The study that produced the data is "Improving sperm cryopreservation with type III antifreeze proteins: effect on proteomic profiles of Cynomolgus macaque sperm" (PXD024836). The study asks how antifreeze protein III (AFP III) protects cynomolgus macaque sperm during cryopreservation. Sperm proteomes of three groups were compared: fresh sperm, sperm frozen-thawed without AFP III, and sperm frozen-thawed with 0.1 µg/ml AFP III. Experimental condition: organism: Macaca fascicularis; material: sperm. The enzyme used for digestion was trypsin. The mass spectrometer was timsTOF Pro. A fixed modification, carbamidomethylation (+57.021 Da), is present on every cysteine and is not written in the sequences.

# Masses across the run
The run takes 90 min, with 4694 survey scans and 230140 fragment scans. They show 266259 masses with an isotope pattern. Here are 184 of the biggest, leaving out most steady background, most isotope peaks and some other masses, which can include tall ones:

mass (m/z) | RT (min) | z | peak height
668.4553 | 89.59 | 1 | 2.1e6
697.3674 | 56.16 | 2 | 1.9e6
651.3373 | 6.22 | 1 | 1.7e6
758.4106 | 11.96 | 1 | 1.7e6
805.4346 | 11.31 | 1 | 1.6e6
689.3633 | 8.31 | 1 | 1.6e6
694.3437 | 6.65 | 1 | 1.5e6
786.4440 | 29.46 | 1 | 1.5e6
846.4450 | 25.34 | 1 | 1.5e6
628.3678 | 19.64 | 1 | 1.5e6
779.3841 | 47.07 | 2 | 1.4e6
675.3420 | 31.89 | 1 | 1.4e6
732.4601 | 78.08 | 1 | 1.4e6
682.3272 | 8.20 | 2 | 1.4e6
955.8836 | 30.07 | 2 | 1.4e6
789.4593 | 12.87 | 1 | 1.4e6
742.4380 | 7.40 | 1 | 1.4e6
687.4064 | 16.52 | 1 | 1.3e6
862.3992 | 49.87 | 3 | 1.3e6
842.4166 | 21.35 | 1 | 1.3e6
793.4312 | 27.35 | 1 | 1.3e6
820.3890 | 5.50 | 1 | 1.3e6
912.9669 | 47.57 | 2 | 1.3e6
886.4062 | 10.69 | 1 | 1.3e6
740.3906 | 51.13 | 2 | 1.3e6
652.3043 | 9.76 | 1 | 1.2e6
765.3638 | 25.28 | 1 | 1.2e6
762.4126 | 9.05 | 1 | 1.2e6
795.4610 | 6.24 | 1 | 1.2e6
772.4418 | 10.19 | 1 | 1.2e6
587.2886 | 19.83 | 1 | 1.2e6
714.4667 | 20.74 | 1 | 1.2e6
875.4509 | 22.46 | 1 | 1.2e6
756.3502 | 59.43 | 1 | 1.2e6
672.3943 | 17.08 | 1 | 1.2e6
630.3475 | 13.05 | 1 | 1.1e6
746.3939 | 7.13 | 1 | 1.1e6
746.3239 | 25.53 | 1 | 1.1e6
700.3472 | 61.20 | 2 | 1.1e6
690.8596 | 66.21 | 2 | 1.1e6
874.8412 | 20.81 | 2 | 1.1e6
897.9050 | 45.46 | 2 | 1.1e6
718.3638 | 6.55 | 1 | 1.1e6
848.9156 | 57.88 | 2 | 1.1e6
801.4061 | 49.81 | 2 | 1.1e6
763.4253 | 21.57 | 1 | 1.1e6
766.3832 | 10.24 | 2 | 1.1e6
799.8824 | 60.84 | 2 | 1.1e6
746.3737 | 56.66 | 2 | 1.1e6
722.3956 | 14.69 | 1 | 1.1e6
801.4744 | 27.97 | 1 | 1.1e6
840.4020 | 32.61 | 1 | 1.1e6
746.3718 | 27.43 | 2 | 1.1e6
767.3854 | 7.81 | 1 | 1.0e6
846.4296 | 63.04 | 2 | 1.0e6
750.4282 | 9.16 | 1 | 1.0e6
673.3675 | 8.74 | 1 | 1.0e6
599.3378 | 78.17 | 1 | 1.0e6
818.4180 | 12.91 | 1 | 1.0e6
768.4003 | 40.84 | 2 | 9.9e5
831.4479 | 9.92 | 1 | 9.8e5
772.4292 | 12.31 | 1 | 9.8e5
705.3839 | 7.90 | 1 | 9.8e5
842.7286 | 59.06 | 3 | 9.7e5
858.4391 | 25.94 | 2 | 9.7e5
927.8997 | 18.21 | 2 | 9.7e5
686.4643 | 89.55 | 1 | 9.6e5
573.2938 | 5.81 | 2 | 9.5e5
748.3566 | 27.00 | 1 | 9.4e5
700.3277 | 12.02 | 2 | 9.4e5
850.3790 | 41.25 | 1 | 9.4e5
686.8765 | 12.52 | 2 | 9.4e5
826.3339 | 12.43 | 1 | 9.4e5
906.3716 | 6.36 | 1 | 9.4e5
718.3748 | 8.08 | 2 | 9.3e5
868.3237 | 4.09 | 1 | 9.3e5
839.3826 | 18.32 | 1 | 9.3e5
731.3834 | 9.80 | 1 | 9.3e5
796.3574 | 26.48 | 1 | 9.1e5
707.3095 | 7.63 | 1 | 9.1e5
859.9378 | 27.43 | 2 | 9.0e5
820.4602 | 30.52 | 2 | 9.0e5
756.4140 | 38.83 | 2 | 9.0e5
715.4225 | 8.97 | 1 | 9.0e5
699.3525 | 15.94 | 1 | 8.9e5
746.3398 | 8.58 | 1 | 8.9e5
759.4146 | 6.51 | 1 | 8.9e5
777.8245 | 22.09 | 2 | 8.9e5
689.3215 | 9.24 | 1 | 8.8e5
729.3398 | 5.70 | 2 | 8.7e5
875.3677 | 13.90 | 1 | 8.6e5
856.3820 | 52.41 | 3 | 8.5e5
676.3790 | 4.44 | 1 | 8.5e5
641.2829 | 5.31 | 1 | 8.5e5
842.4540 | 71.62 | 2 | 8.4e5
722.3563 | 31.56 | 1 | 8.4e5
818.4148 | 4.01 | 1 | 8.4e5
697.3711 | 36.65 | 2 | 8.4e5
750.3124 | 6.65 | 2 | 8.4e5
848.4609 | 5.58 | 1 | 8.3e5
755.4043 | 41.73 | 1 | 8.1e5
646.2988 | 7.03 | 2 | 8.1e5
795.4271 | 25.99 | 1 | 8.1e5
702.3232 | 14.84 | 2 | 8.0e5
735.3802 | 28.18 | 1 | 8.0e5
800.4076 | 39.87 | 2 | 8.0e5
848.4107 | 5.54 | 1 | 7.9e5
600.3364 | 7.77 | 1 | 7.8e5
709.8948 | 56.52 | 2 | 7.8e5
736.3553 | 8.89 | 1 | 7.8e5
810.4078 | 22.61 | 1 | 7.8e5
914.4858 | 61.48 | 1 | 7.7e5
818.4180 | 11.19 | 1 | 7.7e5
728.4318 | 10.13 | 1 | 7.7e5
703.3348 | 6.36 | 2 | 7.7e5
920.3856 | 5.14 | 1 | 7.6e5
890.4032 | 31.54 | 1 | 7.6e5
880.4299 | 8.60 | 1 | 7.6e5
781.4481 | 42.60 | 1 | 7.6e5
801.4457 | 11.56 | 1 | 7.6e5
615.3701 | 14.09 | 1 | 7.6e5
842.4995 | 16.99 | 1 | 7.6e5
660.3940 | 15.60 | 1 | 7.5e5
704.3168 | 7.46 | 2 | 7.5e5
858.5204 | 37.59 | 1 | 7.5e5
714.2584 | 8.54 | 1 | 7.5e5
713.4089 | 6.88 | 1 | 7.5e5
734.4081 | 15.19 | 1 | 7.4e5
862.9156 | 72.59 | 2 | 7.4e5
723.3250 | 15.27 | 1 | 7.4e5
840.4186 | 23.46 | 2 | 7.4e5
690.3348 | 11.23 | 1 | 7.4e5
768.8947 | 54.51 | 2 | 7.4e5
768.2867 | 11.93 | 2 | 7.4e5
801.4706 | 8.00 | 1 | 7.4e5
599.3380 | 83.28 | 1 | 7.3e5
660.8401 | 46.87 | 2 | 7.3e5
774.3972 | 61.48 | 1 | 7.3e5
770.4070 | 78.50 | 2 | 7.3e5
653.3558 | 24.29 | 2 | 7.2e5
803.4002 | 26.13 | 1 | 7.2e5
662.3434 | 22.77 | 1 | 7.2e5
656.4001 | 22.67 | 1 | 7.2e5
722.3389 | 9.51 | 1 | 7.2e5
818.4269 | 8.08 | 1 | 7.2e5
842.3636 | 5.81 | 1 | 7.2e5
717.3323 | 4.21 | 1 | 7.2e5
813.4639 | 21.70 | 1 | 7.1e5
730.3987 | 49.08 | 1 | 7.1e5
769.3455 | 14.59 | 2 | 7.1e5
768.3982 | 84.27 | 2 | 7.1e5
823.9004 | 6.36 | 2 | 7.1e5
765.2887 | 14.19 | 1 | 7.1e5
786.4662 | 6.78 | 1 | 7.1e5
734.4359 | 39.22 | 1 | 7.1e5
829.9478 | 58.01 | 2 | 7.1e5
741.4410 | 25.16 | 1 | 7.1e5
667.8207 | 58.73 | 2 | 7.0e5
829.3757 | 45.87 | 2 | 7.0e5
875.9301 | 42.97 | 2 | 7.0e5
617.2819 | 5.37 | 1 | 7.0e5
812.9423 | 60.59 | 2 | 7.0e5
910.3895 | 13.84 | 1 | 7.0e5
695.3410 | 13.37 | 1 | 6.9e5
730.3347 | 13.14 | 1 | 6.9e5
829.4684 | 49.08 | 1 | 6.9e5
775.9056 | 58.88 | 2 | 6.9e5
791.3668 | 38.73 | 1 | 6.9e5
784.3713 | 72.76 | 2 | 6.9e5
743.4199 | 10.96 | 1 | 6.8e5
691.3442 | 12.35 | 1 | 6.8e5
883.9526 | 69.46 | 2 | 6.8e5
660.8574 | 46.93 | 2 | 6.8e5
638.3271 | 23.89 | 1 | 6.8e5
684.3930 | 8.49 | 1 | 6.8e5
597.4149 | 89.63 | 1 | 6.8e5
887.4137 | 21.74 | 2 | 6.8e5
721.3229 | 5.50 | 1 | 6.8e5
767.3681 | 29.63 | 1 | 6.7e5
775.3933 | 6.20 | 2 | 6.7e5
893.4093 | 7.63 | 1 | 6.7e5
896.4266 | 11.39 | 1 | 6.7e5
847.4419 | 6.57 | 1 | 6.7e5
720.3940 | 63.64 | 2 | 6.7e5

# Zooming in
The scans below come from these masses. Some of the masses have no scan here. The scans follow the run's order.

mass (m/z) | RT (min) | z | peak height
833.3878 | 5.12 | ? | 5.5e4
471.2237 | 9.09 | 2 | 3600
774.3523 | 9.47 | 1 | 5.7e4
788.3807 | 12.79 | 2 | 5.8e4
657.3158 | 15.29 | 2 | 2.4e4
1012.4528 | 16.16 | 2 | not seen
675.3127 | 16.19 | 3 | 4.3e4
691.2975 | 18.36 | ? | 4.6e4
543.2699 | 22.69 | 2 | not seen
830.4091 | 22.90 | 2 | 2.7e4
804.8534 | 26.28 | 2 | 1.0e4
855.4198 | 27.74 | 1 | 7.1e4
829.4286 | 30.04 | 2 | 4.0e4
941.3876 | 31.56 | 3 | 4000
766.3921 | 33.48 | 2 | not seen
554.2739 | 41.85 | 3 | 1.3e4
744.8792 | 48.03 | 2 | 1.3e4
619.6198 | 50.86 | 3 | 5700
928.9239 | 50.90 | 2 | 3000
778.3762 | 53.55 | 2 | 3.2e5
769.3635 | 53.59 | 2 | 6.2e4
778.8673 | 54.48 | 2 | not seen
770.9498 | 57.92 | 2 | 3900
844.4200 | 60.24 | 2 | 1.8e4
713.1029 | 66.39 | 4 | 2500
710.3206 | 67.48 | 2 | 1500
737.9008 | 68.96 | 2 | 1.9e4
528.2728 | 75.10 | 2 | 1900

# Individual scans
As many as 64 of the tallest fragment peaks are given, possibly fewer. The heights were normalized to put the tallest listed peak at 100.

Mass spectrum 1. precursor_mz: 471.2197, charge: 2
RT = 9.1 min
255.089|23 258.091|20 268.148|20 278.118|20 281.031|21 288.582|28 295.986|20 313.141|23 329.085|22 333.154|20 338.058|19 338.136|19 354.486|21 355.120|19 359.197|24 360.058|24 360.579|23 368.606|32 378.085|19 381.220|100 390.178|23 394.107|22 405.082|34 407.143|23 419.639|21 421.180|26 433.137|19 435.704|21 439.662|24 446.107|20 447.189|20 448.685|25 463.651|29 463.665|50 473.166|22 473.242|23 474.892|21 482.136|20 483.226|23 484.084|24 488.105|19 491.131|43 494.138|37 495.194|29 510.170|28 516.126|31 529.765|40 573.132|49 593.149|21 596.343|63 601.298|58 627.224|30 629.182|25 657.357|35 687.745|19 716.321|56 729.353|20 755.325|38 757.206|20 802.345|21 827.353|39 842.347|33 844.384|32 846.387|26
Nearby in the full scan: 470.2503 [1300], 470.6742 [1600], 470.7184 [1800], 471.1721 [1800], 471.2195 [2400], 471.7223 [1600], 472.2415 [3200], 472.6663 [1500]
Assignment: PQDQNPSR, fairly high, 90%
Peak labels: a3 = 313.141 | y3 = 359.197 | y4 = 473.242 | y5 = 601.298 | y6 = 716.321 | y7-NH3 = 827.353 | y7 = 844.384

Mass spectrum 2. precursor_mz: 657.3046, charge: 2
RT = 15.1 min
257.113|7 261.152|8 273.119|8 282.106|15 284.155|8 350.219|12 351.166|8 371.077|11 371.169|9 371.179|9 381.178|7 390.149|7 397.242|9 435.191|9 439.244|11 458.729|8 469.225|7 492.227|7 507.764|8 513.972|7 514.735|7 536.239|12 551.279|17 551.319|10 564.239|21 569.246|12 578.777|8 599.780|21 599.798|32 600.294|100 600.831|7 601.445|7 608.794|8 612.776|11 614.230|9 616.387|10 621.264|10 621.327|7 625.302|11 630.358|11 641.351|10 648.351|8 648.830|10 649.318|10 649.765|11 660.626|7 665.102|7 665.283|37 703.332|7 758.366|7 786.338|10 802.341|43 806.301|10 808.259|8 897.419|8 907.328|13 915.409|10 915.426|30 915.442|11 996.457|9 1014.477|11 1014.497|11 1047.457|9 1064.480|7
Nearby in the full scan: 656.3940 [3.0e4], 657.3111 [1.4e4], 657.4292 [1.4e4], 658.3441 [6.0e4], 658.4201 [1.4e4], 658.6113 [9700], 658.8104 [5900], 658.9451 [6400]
Assignment: DPSVLHTEEMR, high, 99%
Peak labels: b3-H2O = 282.106 | int(VLH) = 350.219 | b4-H2O = 381.178 | int(PSVL) = 397.242 | y3 = 435.191 | y8^2 = 507.764 | y9^2 = 551.279 | y4 = 564.239 | y10^2 = 599.798 | a6 = 621.327 | b6 = 649.318 | y5 = 665.283 | y6 = 802.341 | y7-H2O = 897.419 | y7 = 915.442 | y8 = 1014.497

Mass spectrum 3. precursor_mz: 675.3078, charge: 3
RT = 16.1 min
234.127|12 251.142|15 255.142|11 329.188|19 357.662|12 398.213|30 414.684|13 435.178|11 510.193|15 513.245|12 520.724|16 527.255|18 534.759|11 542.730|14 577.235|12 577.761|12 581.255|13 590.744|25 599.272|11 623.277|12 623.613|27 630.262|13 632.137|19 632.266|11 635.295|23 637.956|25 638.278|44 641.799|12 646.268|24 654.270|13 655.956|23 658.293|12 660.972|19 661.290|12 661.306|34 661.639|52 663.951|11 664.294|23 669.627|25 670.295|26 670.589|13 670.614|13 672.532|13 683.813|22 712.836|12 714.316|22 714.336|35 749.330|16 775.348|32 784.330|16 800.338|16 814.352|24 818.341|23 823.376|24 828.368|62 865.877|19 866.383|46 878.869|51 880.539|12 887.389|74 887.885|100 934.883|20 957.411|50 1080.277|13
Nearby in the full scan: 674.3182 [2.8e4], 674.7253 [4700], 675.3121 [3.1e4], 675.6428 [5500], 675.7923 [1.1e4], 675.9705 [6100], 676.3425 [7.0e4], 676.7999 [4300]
Assignment: LHFEMTHK(+43.01)ENPCQGPR, fairly high, 85% or something else, very low, 15%
Peak labels: y2-NH3 = 255.142 | y3 = 329.188 | y6^2 = 357.662 | b3 = 398.213 | y7^2 = 414.684 | b4 = 527.255 | b5 = 658.293 | parent-NH3^3 = 669.627 | y11^2 = 683.813 | y6 = 714.336 | y12^2 = 749.330 | b12^2 = 784.330 | y7 = 828.368 | y14-NH3^2 = 878.869 | y14^2 = 887.389 | y14^2 13C = 887.885 | y8 = 957.411

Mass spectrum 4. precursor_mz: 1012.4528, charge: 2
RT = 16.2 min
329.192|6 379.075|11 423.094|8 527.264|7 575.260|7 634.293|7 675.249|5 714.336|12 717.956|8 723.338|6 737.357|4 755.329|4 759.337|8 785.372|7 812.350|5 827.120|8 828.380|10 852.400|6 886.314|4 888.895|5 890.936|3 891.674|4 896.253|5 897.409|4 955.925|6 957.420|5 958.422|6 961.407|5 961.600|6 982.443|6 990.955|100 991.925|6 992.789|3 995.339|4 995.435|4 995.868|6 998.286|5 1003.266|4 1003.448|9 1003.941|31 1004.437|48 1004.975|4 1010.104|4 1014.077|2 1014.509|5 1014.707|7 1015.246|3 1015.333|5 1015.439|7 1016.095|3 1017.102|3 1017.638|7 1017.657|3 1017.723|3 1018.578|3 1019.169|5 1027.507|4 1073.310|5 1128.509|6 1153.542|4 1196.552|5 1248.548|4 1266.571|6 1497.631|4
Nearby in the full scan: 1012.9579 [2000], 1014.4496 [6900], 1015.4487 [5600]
The same neutral mass as scan 3, at another charge and at about the same time. Shared peaks include that scan's b4, y3, y6, y7 and y8.
Assignment: LHFEMTHK(+43.01)ENPCQGPR, medium, 75% or something else, very low, 25%
Peak labels: y3 = 329.192 | b4 = 527.264 | y6 = 714.336 | y7 = 828.380 | y15^2 = 955.925 | y8 = 957.420 | y8 13C = 958.422 | b9 = 1196.552 | y10-NH3 = 1248.548

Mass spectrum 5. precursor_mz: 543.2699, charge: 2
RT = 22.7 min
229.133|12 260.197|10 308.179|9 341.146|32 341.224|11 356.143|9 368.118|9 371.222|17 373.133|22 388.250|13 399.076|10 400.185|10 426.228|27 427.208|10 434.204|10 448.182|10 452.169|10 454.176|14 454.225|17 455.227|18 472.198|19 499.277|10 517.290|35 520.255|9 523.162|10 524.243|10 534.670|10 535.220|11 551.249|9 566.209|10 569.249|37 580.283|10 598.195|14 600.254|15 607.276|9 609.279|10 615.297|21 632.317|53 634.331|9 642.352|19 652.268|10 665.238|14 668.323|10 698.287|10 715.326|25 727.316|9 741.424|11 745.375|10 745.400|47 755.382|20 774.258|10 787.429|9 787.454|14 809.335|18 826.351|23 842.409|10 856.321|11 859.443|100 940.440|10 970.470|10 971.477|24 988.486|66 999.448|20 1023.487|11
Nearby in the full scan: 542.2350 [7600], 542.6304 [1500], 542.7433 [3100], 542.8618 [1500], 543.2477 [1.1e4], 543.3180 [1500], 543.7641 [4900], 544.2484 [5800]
Assignment: PENLDEQIK, high, 99%
Peak labels: y2 = 260.197 | b3 = 341.146 | y3-NH3 = 371.222 | int(DEQ) = 373.133 | y3 = 388.250 | a4 = 426.228 | b4 = 454.225 | int(ENLD) = 472.198 | y4-H2O = 499.277 | y4 = 517.290 | b5-H2O = 551.249 | b5 = 569.249 | y5-NH3 = 615.297 | y5 = 632.317 | b6 = 698.287 | y6 = 745.400 | b7-NH3 = 809.335 | b7 = 826.351 | y7-NH3 = 842.409 | y7 = 859.443 | y8-H2O = 970.470 | y8 = 988.486

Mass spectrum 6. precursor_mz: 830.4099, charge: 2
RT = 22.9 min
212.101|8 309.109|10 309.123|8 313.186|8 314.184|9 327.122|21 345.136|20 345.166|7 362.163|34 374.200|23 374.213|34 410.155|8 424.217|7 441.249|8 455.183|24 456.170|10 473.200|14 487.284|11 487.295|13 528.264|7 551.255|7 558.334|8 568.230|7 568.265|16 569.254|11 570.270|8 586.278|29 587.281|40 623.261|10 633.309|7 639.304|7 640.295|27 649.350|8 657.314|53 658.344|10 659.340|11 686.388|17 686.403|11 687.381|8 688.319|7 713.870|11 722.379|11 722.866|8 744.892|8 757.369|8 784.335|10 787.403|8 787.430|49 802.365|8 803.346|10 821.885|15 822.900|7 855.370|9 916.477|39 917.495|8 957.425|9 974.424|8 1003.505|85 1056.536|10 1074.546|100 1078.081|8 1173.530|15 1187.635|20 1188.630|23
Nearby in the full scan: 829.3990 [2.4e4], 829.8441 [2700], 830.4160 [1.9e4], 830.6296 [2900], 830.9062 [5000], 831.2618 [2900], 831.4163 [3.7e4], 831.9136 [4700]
Assignment: ESQQLASETQALAQR, high, 99%
Peak labels: int(QLA) = 313.186 | b3-H2O = 327.122 | b3 = 345.136 | y3 = 374.213 | b4-H2O = 455.183 | b4-NH3 = 456.170 | b4 = 473.200 | y4 = 487.295 | y5 = 558.334 | b5-H2O = 568.265 | b5-NH3 = 569.254 | b5 = 586.278 | b6-H2O = 639.304 | b6-NH3 = 640.295 | y12-H2O^2 = 649.350 | b6 = 657.314 | y12^2 = 658.344 | y6 = 686.388 | y13-NH3^2 = 713.870 | y13^2 = 722.379 | y14-NH3^2 = 757.369 | y7 = 787.430 | parent-NH3^2 = 821.885 | b8-H2O = 855.370 | y8 = 916.477 | b9-NH3 = 957.425 | b9 = 974.424 | y9 = 1003.505 | y10-H2O = 1056.536 | y10 = 1074.546 | b11 = 1173.530 | y11 = 1187.635 | y11 13C = 1188.630

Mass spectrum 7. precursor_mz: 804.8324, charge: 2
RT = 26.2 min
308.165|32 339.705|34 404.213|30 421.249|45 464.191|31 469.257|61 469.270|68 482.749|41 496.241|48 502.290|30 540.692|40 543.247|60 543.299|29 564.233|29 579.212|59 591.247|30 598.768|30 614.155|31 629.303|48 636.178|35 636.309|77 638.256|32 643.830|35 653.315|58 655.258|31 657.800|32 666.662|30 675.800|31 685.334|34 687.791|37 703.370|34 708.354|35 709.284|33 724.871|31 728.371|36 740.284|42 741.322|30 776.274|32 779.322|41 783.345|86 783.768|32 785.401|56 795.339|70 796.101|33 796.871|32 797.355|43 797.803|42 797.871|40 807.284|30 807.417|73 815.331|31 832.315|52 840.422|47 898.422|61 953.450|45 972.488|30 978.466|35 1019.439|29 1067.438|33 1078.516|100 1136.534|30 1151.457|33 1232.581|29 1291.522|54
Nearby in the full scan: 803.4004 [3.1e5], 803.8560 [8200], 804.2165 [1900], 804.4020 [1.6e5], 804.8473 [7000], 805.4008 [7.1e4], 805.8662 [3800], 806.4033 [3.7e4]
Assignment: WMN(+0.98)GSCIECPPQK with an M+1 precursor, low, 50% or something else, low, 50%
Peak labels: y4 = 469.270 | y5 = 629.303 | y6-NH3 = 741.322 | parent-H2O^2 = 795.339 | b7-H2O = 832.315

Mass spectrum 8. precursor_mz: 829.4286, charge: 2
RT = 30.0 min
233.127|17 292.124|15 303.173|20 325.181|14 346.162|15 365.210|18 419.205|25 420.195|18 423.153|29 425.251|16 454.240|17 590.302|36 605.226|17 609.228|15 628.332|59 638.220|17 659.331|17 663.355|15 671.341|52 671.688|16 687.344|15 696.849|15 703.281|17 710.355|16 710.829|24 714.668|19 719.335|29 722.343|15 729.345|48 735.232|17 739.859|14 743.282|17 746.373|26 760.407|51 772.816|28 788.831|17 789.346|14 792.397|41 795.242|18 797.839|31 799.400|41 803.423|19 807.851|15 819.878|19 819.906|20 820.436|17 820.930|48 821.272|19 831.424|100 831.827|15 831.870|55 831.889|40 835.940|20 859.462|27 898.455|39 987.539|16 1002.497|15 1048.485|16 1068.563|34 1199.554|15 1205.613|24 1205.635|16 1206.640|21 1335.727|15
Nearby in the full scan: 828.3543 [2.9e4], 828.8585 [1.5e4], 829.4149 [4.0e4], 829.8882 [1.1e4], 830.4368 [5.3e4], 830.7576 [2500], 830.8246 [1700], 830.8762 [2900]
Assignment: PGAVQHGLVQPGVDQR, medium, 75% or something else, very low, 25%
Peak labels: y2 = 303.173 | b4 = 325.181 | b6 = 590.302 | y6 = 671.341 | b8 = 760.407 | y7 = 799.400 | parent-H2O^2 = 820.436 | parent-NH3^2 = 820.930 | b9 = 859.462 | y8 = 898.455 | b10 = 987.539 | y10 = 1068.563 | y11 = 1205.635 | y11 13C = 1206.640

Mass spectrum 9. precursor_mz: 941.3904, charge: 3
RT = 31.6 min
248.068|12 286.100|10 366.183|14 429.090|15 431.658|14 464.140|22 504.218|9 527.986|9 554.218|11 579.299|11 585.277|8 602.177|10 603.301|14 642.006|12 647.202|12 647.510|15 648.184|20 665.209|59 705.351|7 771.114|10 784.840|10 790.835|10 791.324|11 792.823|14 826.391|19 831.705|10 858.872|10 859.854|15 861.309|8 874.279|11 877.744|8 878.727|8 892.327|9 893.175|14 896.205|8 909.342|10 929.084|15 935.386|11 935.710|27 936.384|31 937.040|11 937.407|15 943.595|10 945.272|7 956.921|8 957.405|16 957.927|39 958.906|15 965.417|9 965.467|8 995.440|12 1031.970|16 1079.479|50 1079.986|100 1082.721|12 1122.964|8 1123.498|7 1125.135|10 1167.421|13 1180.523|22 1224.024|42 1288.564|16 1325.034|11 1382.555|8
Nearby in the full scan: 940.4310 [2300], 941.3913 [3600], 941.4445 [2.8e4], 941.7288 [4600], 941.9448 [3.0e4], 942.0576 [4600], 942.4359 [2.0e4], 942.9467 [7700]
Assignment: SCESNSPFPVHPGTAECCTTEGLER, fairly high, 90%
Peak labels: b2 = 248.068 | b4 = 464.140 | y9-H2O^2 = 554.218 | y5 = 603.301 | b6-H2O = 647.202 | b6-NH3 = 648.184 | b6 = 665.209 | b15^2 = 784.840 | y14^2 = 790.835 | b8-NH3 = 892.327 | b8 = 909.342 | parent-H2O^3 = 935.386 | parent-NH3^3 = 935.710 | y17^2 = 957.405 | y8 = 965.417 | y19^2 = 1079.479 | y19^2 13C = 1079.986

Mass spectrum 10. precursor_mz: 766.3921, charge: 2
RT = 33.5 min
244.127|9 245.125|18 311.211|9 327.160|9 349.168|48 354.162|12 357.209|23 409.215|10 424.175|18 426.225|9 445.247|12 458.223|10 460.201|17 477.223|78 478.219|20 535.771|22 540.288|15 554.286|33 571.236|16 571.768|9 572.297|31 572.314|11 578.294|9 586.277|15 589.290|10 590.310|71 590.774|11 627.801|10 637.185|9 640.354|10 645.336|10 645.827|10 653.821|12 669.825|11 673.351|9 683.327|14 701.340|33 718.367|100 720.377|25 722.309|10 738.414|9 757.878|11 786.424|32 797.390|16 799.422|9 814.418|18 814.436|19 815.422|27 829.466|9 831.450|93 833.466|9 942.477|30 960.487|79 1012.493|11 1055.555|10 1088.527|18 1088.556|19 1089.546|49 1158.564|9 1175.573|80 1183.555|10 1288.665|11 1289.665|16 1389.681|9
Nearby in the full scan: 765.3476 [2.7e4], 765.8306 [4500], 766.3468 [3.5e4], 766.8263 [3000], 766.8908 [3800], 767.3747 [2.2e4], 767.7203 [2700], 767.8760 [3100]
Assignment: SGVLSQELQLQSDK, high, 99%
Peak labels: b3 = 244.127 | y3 = 349.168 | b4 = 357.209 | b5-H2O = 426.225 | int(LSQE) = 458.223 | y4-NH3 = 460.201 | y4 = 477.223 | y9-H2O^2 = 535.771 | b6-H2O = 554.286 | b6 = 572.297 | y5 = 590.310 | b7-H2O = 683.327 | b7 = 701.340 | y6 = 718.367 | parent-NH3^2 = 757.878 | a8 = 786.424 | b8-NH3 = 797.390 | b8 = 814.418 | y7 = 831.450 | b9 = 942.477 | y8 = 960.487 | b10 = 1055.555 | y9 = 1088.556 | y10-NH3 = 1158.564 | y10 = 1175.573 | y11 = 1288.665 | y11 13C = 1289.665

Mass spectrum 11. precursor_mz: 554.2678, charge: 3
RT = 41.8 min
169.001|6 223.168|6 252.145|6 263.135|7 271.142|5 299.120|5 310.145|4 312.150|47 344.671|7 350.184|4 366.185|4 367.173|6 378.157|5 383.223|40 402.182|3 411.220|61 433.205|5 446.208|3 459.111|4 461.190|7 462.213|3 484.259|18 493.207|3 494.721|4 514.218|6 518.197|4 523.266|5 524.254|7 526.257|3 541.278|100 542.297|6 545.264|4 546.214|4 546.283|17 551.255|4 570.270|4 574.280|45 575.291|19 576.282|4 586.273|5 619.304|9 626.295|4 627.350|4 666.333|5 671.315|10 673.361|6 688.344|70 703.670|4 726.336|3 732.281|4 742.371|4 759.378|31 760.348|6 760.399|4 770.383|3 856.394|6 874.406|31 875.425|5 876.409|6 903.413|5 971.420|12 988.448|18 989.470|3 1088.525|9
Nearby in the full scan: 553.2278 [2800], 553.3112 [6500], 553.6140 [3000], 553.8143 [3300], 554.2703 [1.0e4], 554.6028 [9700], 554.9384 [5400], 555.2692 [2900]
Assignment: no peptide assigned

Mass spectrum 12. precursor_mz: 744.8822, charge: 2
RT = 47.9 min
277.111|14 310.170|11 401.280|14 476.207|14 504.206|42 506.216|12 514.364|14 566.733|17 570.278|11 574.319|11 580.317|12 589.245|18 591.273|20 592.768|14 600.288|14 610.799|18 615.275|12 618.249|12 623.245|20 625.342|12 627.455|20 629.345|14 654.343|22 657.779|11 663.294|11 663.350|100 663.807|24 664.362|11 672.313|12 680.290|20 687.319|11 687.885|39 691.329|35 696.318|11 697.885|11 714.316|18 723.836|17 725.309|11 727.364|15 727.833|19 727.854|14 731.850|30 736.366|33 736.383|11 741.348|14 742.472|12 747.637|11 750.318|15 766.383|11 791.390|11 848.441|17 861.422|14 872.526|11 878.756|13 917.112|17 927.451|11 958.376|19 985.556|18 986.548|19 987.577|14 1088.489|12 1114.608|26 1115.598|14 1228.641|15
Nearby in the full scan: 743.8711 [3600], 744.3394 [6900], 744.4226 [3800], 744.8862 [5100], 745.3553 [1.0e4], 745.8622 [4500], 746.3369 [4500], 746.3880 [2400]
Assignment: YPNENEDILLLR, high, 99%
Peak labels: y3 = 401.280 | a4 = 476.207 | b4 = 504.206 | y4 = 514.364 | b5 = 618.249 | y5 = 627.455 | y11-H2O^2 = 654.343 | y11^2 = 663.350 | parent-NH3^2 = 736.383 | y6 = 742.472 | b8-NH3 = 958.376 | y8 = 985.556 | b9 = 1088.489 | y9 = 1114.608 | y10 = 1228.641

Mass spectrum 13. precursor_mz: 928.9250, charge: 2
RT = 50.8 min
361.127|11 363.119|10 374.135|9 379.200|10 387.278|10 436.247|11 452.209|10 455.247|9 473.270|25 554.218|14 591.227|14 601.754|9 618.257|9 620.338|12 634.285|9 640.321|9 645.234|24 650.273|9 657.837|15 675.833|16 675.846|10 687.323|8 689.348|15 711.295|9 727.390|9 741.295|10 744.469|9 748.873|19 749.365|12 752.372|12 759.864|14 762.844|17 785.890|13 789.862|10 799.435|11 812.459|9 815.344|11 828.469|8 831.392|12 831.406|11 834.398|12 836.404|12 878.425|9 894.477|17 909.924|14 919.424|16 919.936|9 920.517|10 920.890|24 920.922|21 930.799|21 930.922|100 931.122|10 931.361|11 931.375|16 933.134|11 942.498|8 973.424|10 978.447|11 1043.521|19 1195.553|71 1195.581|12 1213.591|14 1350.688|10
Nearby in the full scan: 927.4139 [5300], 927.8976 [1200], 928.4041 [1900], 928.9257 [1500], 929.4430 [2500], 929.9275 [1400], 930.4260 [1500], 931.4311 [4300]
Assignment: DNMFHGLGTYTFPTGAK, fairly high, 90%
Peak labels: y5 = 473.270 | y6 = 620.338 | b5 = 645.234 | y14^2 = 748.873 | b7 = 815.344 | parent-H2O^2 = 919.936 | b9 = 973.424 | y12-NH3 = 1195.581

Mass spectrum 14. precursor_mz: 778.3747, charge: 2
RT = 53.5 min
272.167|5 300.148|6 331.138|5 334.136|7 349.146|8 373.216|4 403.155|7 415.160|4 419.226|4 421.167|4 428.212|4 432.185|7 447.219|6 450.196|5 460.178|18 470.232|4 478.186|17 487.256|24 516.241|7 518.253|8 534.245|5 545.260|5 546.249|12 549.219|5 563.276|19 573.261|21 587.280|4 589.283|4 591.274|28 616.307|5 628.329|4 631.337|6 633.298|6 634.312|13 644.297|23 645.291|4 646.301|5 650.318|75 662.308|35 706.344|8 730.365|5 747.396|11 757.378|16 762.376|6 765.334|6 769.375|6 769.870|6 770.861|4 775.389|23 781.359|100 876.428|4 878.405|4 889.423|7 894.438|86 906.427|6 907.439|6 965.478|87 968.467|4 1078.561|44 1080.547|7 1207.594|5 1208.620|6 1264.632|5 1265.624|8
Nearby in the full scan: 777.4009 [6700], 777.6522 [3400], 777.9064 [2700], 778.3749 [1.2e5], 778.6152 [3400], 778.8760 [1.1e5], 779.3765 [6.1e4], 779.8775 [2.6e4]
Assignment: GSFGELALMYNTPR, high, 99%
Peak labels: y2 = 272.167 | b4-H2O = 331.138 | int(FGE) = 334.136 | b4 = 349.146 | y3 = 373.216 | int(SFGE) = 421.167 | int(FGEL) = 447.219 | a5 = 450.196 | b5-H2O = 460.178 | y4-NH3 = 470.232 | b5 = 478.186 | y4 = 487.256 | a6 = 563.276 | b6-H2O = 573.261 | b6 = 591.274 | y5-NH3 = 633.298 | a7 = 634.312 | b7-H2O = 644.297 | y5 = 650.318 | b7 = 662.308 | y12^2 = 706.344 | a8 = 747.396 | b8-H2O = 757.378 | parent-H2O^2 = 769.375 | parent-NH3^2 = 769.870 | b8 = 775.389 | y6 = 781.359 | y7-H2O = 876.428 | y7 = 894.438 | b9 = 906.427 | y8 = 965.478 | y9 = 1078.561 | y10 = 1207.594 | y11 = 1264.632

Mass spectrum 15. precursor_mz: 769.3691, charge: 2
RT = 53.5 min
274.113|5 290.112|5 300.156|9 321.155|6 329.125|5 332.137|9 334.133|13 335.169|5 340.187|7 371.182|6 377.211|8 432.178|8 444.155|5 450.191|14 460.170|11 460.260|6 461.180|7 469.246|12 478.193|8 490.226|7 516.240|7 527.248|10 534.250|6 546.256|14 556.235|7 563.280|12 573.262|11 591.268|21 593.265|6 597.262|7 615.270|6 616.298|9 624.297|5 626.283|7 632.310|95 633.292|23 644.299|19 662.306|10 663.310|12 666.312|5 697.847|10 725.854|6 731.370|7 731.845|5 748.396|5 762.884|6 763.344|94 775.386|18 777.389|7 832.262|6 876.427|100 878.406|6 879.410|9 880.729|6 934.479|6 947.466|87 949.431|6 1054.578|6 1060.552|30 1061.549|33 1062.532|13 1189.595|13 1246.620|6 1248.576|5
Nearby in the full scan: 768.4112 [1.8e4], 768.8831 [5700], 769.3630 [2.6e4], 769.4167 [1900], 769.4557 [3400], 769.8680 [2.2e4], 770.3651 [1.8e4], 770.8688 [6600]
Against scan 14, this peptide measures about 18.01 Da lighter. Shared peaks include scan 14's b5, b6, b7 and b8. Shifted by that mass: that scan's y4 to 469.246, y5 to 632.310, y6 to 763.344, y7 to 876.427, y8 to 947.466.
Assignment: GSFGELALMYNT(-18.01)PR, fairly high, 85% or something else, very low, 15%
Peak labels: b3-H2O = 274.113 | int(FGE) = 334.133 | a5 = 450.191 | b5-H2O = 460.170 | y4 = 469.246 | b5 = 478.193 | b6-H2O = 573.262 | b6 = 591.268 | y5-NH3 = 615.270 | y5 = 632.310 | b7-H2O = 644.299 | b7 = 662.306 | y13-H2O^2 = 731.845 | y6 = 763.344 | b8 = 775.386 | y7 = 876.427 | y8 = 947.466 | y9 = 1060.552 | y9 13C = 1061.549 | y10 = 1189.595 | y11 = 1246.620 | b12-H2O = 1248.576

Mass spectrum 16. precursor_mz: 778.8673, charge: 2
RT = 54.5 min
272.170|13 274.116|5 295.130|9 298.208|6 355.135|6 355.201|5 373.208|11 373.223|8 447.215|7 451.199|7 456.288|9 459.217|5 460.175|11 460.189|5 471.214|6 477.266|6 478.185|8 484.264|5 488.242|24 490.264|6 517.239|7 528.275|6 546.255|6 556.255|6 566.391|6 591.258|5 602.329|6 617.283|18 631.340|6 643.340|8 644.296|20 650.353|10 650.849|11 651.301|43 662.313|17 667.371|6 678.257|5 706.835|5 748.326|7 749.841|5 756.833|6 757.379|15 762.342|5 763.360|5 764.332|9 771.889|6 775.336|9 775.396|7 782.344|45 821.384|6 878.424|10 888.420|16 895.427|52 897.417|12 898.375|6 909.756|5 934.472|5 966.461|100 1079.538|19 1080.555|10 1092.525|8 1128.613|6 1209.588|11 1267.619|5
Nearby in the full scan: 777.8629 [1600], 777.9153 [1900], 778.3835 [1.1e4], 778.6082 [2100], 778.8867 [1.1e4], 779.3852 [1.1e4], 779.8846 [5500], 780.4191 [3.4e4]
Relative to scan 14, this peptide measures about 0.99 Da heavier. The peaks in common include scan 14's b5, b7, b8, y2 and y3. Moved by the same mass: scan 14's y4 to 488.242, y5 to 651.301, y6 to 782.344, y7 to 895.427, y8 to 966.461.
Assignment: GSFGELALMYN(+0.98)TPR, fairly high, 95%
Peak labels: y2 = 272.170 | b3-H2O = 274.116 | int(LAL) = 298.208 | y3-H2O = 355.201 | y3 = 373.223 | b5-H2O = 460.189 | y4-NH3 = 471.214 | b5 = 478.185 | y4 = 488.242 | b7-H2O = 644.296 | y5 = 651.301 | b7 = 662.313 | y12^2 = 706.835 | b8-H2O = 757.379 | y6-H2O = 764.332 | b8 = 775.396 | y6 = 782.344 | y7-NH3 = 878.424 | b9-H2O = 888.420 | y7 = 895.427 | y8 = 966.461 | y9 = 1079.538

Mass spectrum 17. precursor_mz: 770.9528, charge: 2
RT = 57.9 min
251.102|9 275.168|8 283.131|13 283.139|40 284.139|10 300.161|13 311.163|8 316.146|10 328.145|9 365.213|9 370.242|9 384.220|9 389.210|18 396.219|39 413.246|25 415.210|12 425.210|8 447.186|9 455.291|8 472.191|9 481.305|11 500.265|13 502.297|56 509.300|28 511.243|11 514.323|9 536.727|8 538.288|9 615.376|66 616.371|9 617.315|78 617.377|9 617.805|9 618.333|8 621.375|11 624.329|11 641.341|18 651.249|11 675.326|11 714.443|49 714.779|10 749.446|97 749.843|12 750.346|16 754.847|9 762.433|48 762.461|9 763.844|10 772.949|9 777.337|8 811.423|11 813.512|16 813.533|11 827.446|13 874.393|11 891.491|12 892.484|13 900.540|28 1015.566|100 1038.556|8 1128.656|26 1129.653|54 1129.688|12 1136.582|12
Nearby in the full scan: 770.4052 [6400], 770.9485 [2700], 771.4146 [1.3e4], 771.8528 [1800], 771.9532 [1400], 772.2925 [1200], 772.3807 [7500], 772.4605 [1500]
Assignment: K(+43.01)GALLDSVVILGGQK, fairly high, 90%
Peak labels: y2 = 275.168 | b3-NH3 = 283.139 | b3 = 300.161 | int(LDS) = 316.146 | y4 = 389.210 | b4-NH3 = 396.219 | b4 = 413.246 | y5 = 502.297 | b5-NH3 = 509.300 | y6 = 615.376 | y12^2 = 621.375 | b6-NH3 = 624.329 | y7 = 714.443 | parent-NH3^2 = 762.433 | y8 = 813.512 | b8 = 827.446 | y9 = 900.540 | y10 = 1015.566 | y11 = 1128.656

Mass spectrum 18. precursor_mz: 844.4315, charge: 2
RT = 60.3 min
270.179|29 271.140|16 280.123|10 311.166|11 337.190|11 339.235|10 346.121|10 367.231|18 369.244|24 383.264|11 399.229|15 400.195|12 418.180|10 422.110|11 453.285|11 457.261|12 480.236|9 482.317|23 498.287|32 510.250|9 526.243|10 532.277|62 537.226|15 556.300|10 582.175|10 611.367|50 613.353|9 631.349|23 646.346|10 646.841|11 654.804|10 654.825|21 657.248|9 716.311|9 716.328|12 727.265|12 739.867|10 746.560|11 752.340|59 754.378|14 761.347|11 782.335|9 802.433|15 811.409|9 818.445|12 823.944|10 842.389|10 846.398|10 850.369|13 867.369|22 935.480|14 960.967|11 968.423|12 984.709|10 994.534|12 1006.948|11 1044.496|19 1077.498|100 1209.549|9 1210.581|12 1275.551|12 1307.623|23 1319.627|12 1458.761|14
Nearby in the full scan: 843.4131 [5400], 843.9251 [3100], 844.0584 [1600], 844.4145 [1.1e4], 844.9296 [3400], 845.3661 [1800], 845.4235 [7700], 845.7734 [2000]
Assignment: VIGVLEPLDPEDYTK, fairly high, 90%
Peak labels: b3 = 270.179 | b4 = 369.244 | int(IGVL) = 383.264 | y4 = 526.243 | b6 = 611.367 | y6 = 752.340 | y7 = 867.369 | y9 = 1077.498 | y11 = 1319.627

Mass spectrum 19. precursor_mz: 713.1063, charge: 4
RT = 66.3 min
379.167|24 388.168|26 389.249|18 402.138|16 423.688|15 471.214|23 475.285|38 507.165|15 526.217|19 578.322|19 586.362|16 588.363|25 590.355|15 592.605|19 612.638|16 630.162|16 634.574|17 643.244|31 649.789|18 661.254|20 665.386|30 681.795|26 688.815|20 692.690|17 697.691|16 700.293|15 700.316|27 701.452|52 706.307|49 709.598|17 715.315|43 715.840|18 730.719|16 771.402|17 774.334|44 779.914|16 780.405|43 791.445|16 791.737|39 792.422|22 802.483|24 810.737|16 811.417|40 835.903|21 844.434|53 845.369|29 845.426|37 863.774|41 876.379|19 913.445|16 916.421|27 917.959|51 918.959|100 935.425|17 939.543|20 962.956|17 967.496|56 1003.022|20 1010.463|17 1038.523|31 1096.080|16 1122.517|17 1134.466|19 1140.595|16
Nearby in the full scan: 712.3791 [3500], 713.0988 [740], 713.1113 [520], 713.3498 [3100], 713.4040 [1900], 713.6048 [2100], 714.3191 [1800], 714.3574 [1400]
Assignment: TCGTGPSLAAVFEDDKNFHTIISQIK, fairly high, 90%
Peak labels: b4-H2O = 402.138 | y4 = 475.285 | int(FEDD) = 507.165 | y5 = 588.363 | b7-H2O = 643.244 | b7 = 661.254 | y18^3 = 692.690 | y6 = 701.452 | y13-NH3^2 = 771.402 | b8 = 774.334 | y13^2 = 779.914 | y21^3 = 791.737 | y7 = 802.483 | y22^3 = 810.737 | y14-NH3^2 = 835.903 | y14^2 = 844.434 | b9 = 845.369 | b10 = 916.421 | y15^2 = 917.959 | y8 = 939.543 | y16^2 = 967.496 | y17^2 = 1003.022 | y18^2 = 1038.523 | b21-H2O^2 = 1122.517

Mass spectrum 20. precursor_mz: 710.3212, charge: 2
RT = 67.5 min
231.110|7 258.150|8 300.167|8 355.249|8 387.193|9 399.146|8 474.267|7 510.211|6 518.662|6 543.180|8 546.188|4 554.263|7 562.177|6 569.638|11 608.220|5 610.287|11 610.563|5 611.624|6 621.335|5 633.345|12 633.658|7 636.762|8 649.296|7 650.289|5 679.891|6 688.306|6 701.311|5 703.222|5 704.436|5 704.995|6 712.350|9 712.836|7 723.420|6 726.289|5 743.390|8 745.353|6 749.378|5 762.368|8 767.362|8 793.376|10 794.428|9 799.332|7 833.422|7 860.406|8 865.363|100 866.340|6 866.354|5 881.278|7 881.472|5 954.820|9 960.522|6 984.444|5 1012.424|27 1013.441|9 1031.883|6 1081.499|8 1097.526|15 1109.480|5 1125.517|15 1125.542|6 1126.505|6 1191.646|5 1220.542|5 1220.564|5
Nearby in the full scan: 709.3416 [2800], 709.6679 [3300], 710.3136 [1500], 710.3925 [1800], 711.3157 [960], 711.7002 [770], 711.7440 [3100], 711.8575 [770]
Assignment: RTEFDTDFLEF, fairly high, 95%
Peak labels: b2 = 258.150 | b3 = 387.193 | b9-H2O^2 = 554.263 | b5 = 649.296 | parent-H2O^2 = 701.311 | b7 = 865.363 | b8 = 1012.424 | a9 = 1097.526 | b9 = 1125.517

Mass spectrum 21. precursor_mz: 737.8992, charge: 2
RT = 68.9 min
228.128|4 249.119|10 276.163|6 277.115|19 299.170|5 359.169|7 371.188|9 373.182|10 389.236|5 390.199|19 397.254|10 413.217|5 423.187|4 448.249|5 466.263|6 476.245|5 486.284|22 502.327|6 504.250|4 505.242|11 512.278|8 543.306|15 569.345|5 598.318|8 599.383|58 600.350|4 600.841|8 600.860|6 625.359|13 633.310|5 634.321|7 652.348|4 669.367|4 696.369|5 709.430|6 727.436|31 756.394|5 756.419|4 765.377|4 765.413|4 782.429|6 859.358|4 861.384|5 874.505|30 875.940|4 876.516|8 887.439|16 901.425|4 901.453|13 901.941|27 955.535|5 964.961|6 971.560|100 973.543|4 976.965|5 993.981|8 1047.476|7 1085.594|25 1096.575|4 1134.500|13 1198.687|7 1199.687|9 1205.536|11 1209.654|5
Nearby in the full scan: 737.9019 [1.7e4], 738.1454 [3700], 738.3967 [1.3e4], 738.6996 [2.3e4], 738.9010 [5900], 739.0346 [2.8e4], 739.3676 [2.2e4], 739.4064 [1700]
Assignment: FEINPFQPLITR, high, 99%
Peak labels: a2 = 249.119 | y2 = 276.163 | b2 = 277.115 | int(NPF) = 359.169 | int(PFQ) = 373.182 | b3 = 390.199 | a4 = 476.245 | y8^2 = 486.284 | y4 = 502.327 | b4 = 504.250 | y9^2 = 543.306 | y5 = 599.383 | y6-H2O = 709.430 | y6 = 727.436 | y7 = 874.505 | y8 = 971.560 | y9 = 1085.594 | y10 = 1198.687 | y10 13C = 1199.687

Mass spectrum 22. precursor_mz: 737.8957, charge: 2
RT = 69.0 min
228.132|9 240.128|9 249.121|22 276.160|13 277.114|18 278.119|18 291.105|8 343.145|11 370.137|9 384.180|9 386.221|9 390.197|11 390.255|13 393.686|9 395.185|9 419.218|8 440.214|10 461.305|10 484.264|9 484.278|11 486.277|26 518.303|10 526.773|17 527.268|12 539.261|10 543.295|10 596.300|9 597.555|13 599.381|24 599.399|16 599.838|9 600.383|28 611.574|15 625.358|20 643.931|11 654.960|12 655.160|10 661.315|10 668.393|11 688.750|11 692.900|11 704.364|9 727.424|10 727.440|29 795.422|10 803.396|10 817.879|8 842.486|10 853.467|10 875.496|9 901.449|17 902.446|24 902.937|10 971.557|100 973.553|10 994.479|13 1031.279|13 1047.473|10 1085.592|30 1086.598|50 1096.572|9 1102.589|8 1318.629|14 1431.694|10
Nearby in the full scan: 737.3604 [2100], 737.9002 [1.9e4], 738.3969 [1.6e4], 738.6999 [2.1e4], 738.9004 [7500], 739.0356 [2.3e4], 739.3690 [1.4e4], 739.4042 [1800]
The same precursor as scan 21 and at about the same time. Recurring here: scan 21's b3, y2, y5, y6, y8, y8^2, y9 and y9^2.
Assignment: FEINPFQPLITR, fairly high, 85% or something else, very low, 15%
Peak labels: a2 = 249.121 | y2 = 276.160 | b2 = 277.114 | b3 = 390.197 | y8^2 = 486.277 | y9^2 = 543.295 | y5 = 599.381 | y10^2 = 599.838 | y6 = 727.440 | y8 = 971.557 | y9 = 1085.592

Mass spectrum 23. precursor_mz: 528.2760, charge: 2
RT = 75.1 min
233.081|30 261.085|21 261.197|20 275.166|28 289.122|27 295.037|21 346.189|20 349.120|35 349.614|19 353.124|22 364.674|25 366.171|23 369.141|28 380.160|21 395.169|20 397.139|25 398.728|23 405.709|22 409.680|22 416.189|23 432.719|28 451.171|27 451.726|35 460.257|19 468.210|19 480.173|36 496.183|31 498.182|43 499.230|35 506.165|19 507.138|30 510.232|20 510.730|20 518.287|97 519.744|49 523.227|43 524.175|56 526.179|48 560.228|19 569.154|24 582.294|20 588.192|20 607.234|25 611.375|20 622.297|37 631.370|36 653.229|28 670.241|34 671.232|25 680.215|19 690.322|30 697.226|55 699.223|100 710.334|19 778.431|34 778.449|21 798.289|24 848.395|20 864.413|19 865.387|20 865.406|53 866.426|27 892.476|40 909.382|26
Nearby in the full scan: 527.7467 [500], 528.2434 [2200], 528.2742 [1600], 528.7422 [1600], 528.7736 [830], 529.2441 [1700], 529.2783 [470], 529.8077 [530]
Assignment: YNFLATAGAK, fairly high, 90%
Peak labels: b2-NH3 = 261.085 | y3 = 275.166 | y6 = 518.287 | y7 = 631.370 | b6 = 710.334 | y8 = 778.431 | y9 = 892.476

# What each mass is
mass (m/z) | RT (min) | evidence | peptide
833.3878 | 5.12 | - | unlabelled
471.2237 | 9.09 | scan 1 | PQDQNPSR
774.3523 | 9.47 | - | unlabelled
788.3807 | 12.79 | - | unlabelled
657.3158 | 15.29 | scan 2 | DPSVLHTEEMR
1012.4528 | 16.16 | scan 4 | LHFEMTHK(+43.01)ENPCQGPR (uncertain)
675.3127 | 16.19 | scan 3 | LHFEMTHK(+43.01)ENPCQGPR
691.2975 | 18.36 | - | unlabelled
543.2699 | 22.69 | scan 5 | PENLDEQIK
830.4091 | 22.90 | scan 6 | ESQQLASETQALAQR
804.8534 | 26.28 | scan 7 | WMN(+0.98)GSCIECPPQK with an M+1 precursor (uncertain)
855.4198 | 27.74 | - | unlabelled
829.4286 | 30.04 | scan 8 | PGAVQHGLVQPGVDQR (uncertain)
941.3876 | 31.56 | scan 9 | SCESNSPFPVHPGTAECCTTEGLER
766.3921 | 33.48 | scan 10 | SGVLSQELQLQSDK
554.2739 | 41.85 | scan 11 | unlabelled
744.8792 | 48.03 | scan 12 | YPNENEDILLLR
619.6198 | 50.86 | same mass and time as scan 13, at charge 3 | DNMFHGLGTYTFPTGAK
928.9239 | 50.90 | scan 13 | DNMFHGLGTYTFPTGAK
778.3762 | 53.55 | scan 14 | GSFGELALMYNTPR
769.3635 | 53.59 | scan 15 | GSFGELALMYNT(-18.01)PR
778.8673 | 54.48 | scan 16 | GSFGELALMYN(+0.98)TPR
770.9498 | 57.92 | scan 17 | K(+43.01)GALLDSVVILGGQK
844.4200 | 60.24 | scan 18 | VIGVLEPLDPEDYTK
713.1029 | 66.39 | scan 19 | TCGTGPSLAAVFEDDKNFHTIISQIK
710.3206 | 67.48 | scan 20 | RTEFDTDFLEF
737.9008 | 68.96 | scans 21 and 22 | FEINPFQPLITR
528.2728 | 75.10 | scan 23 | YNFLATAGAK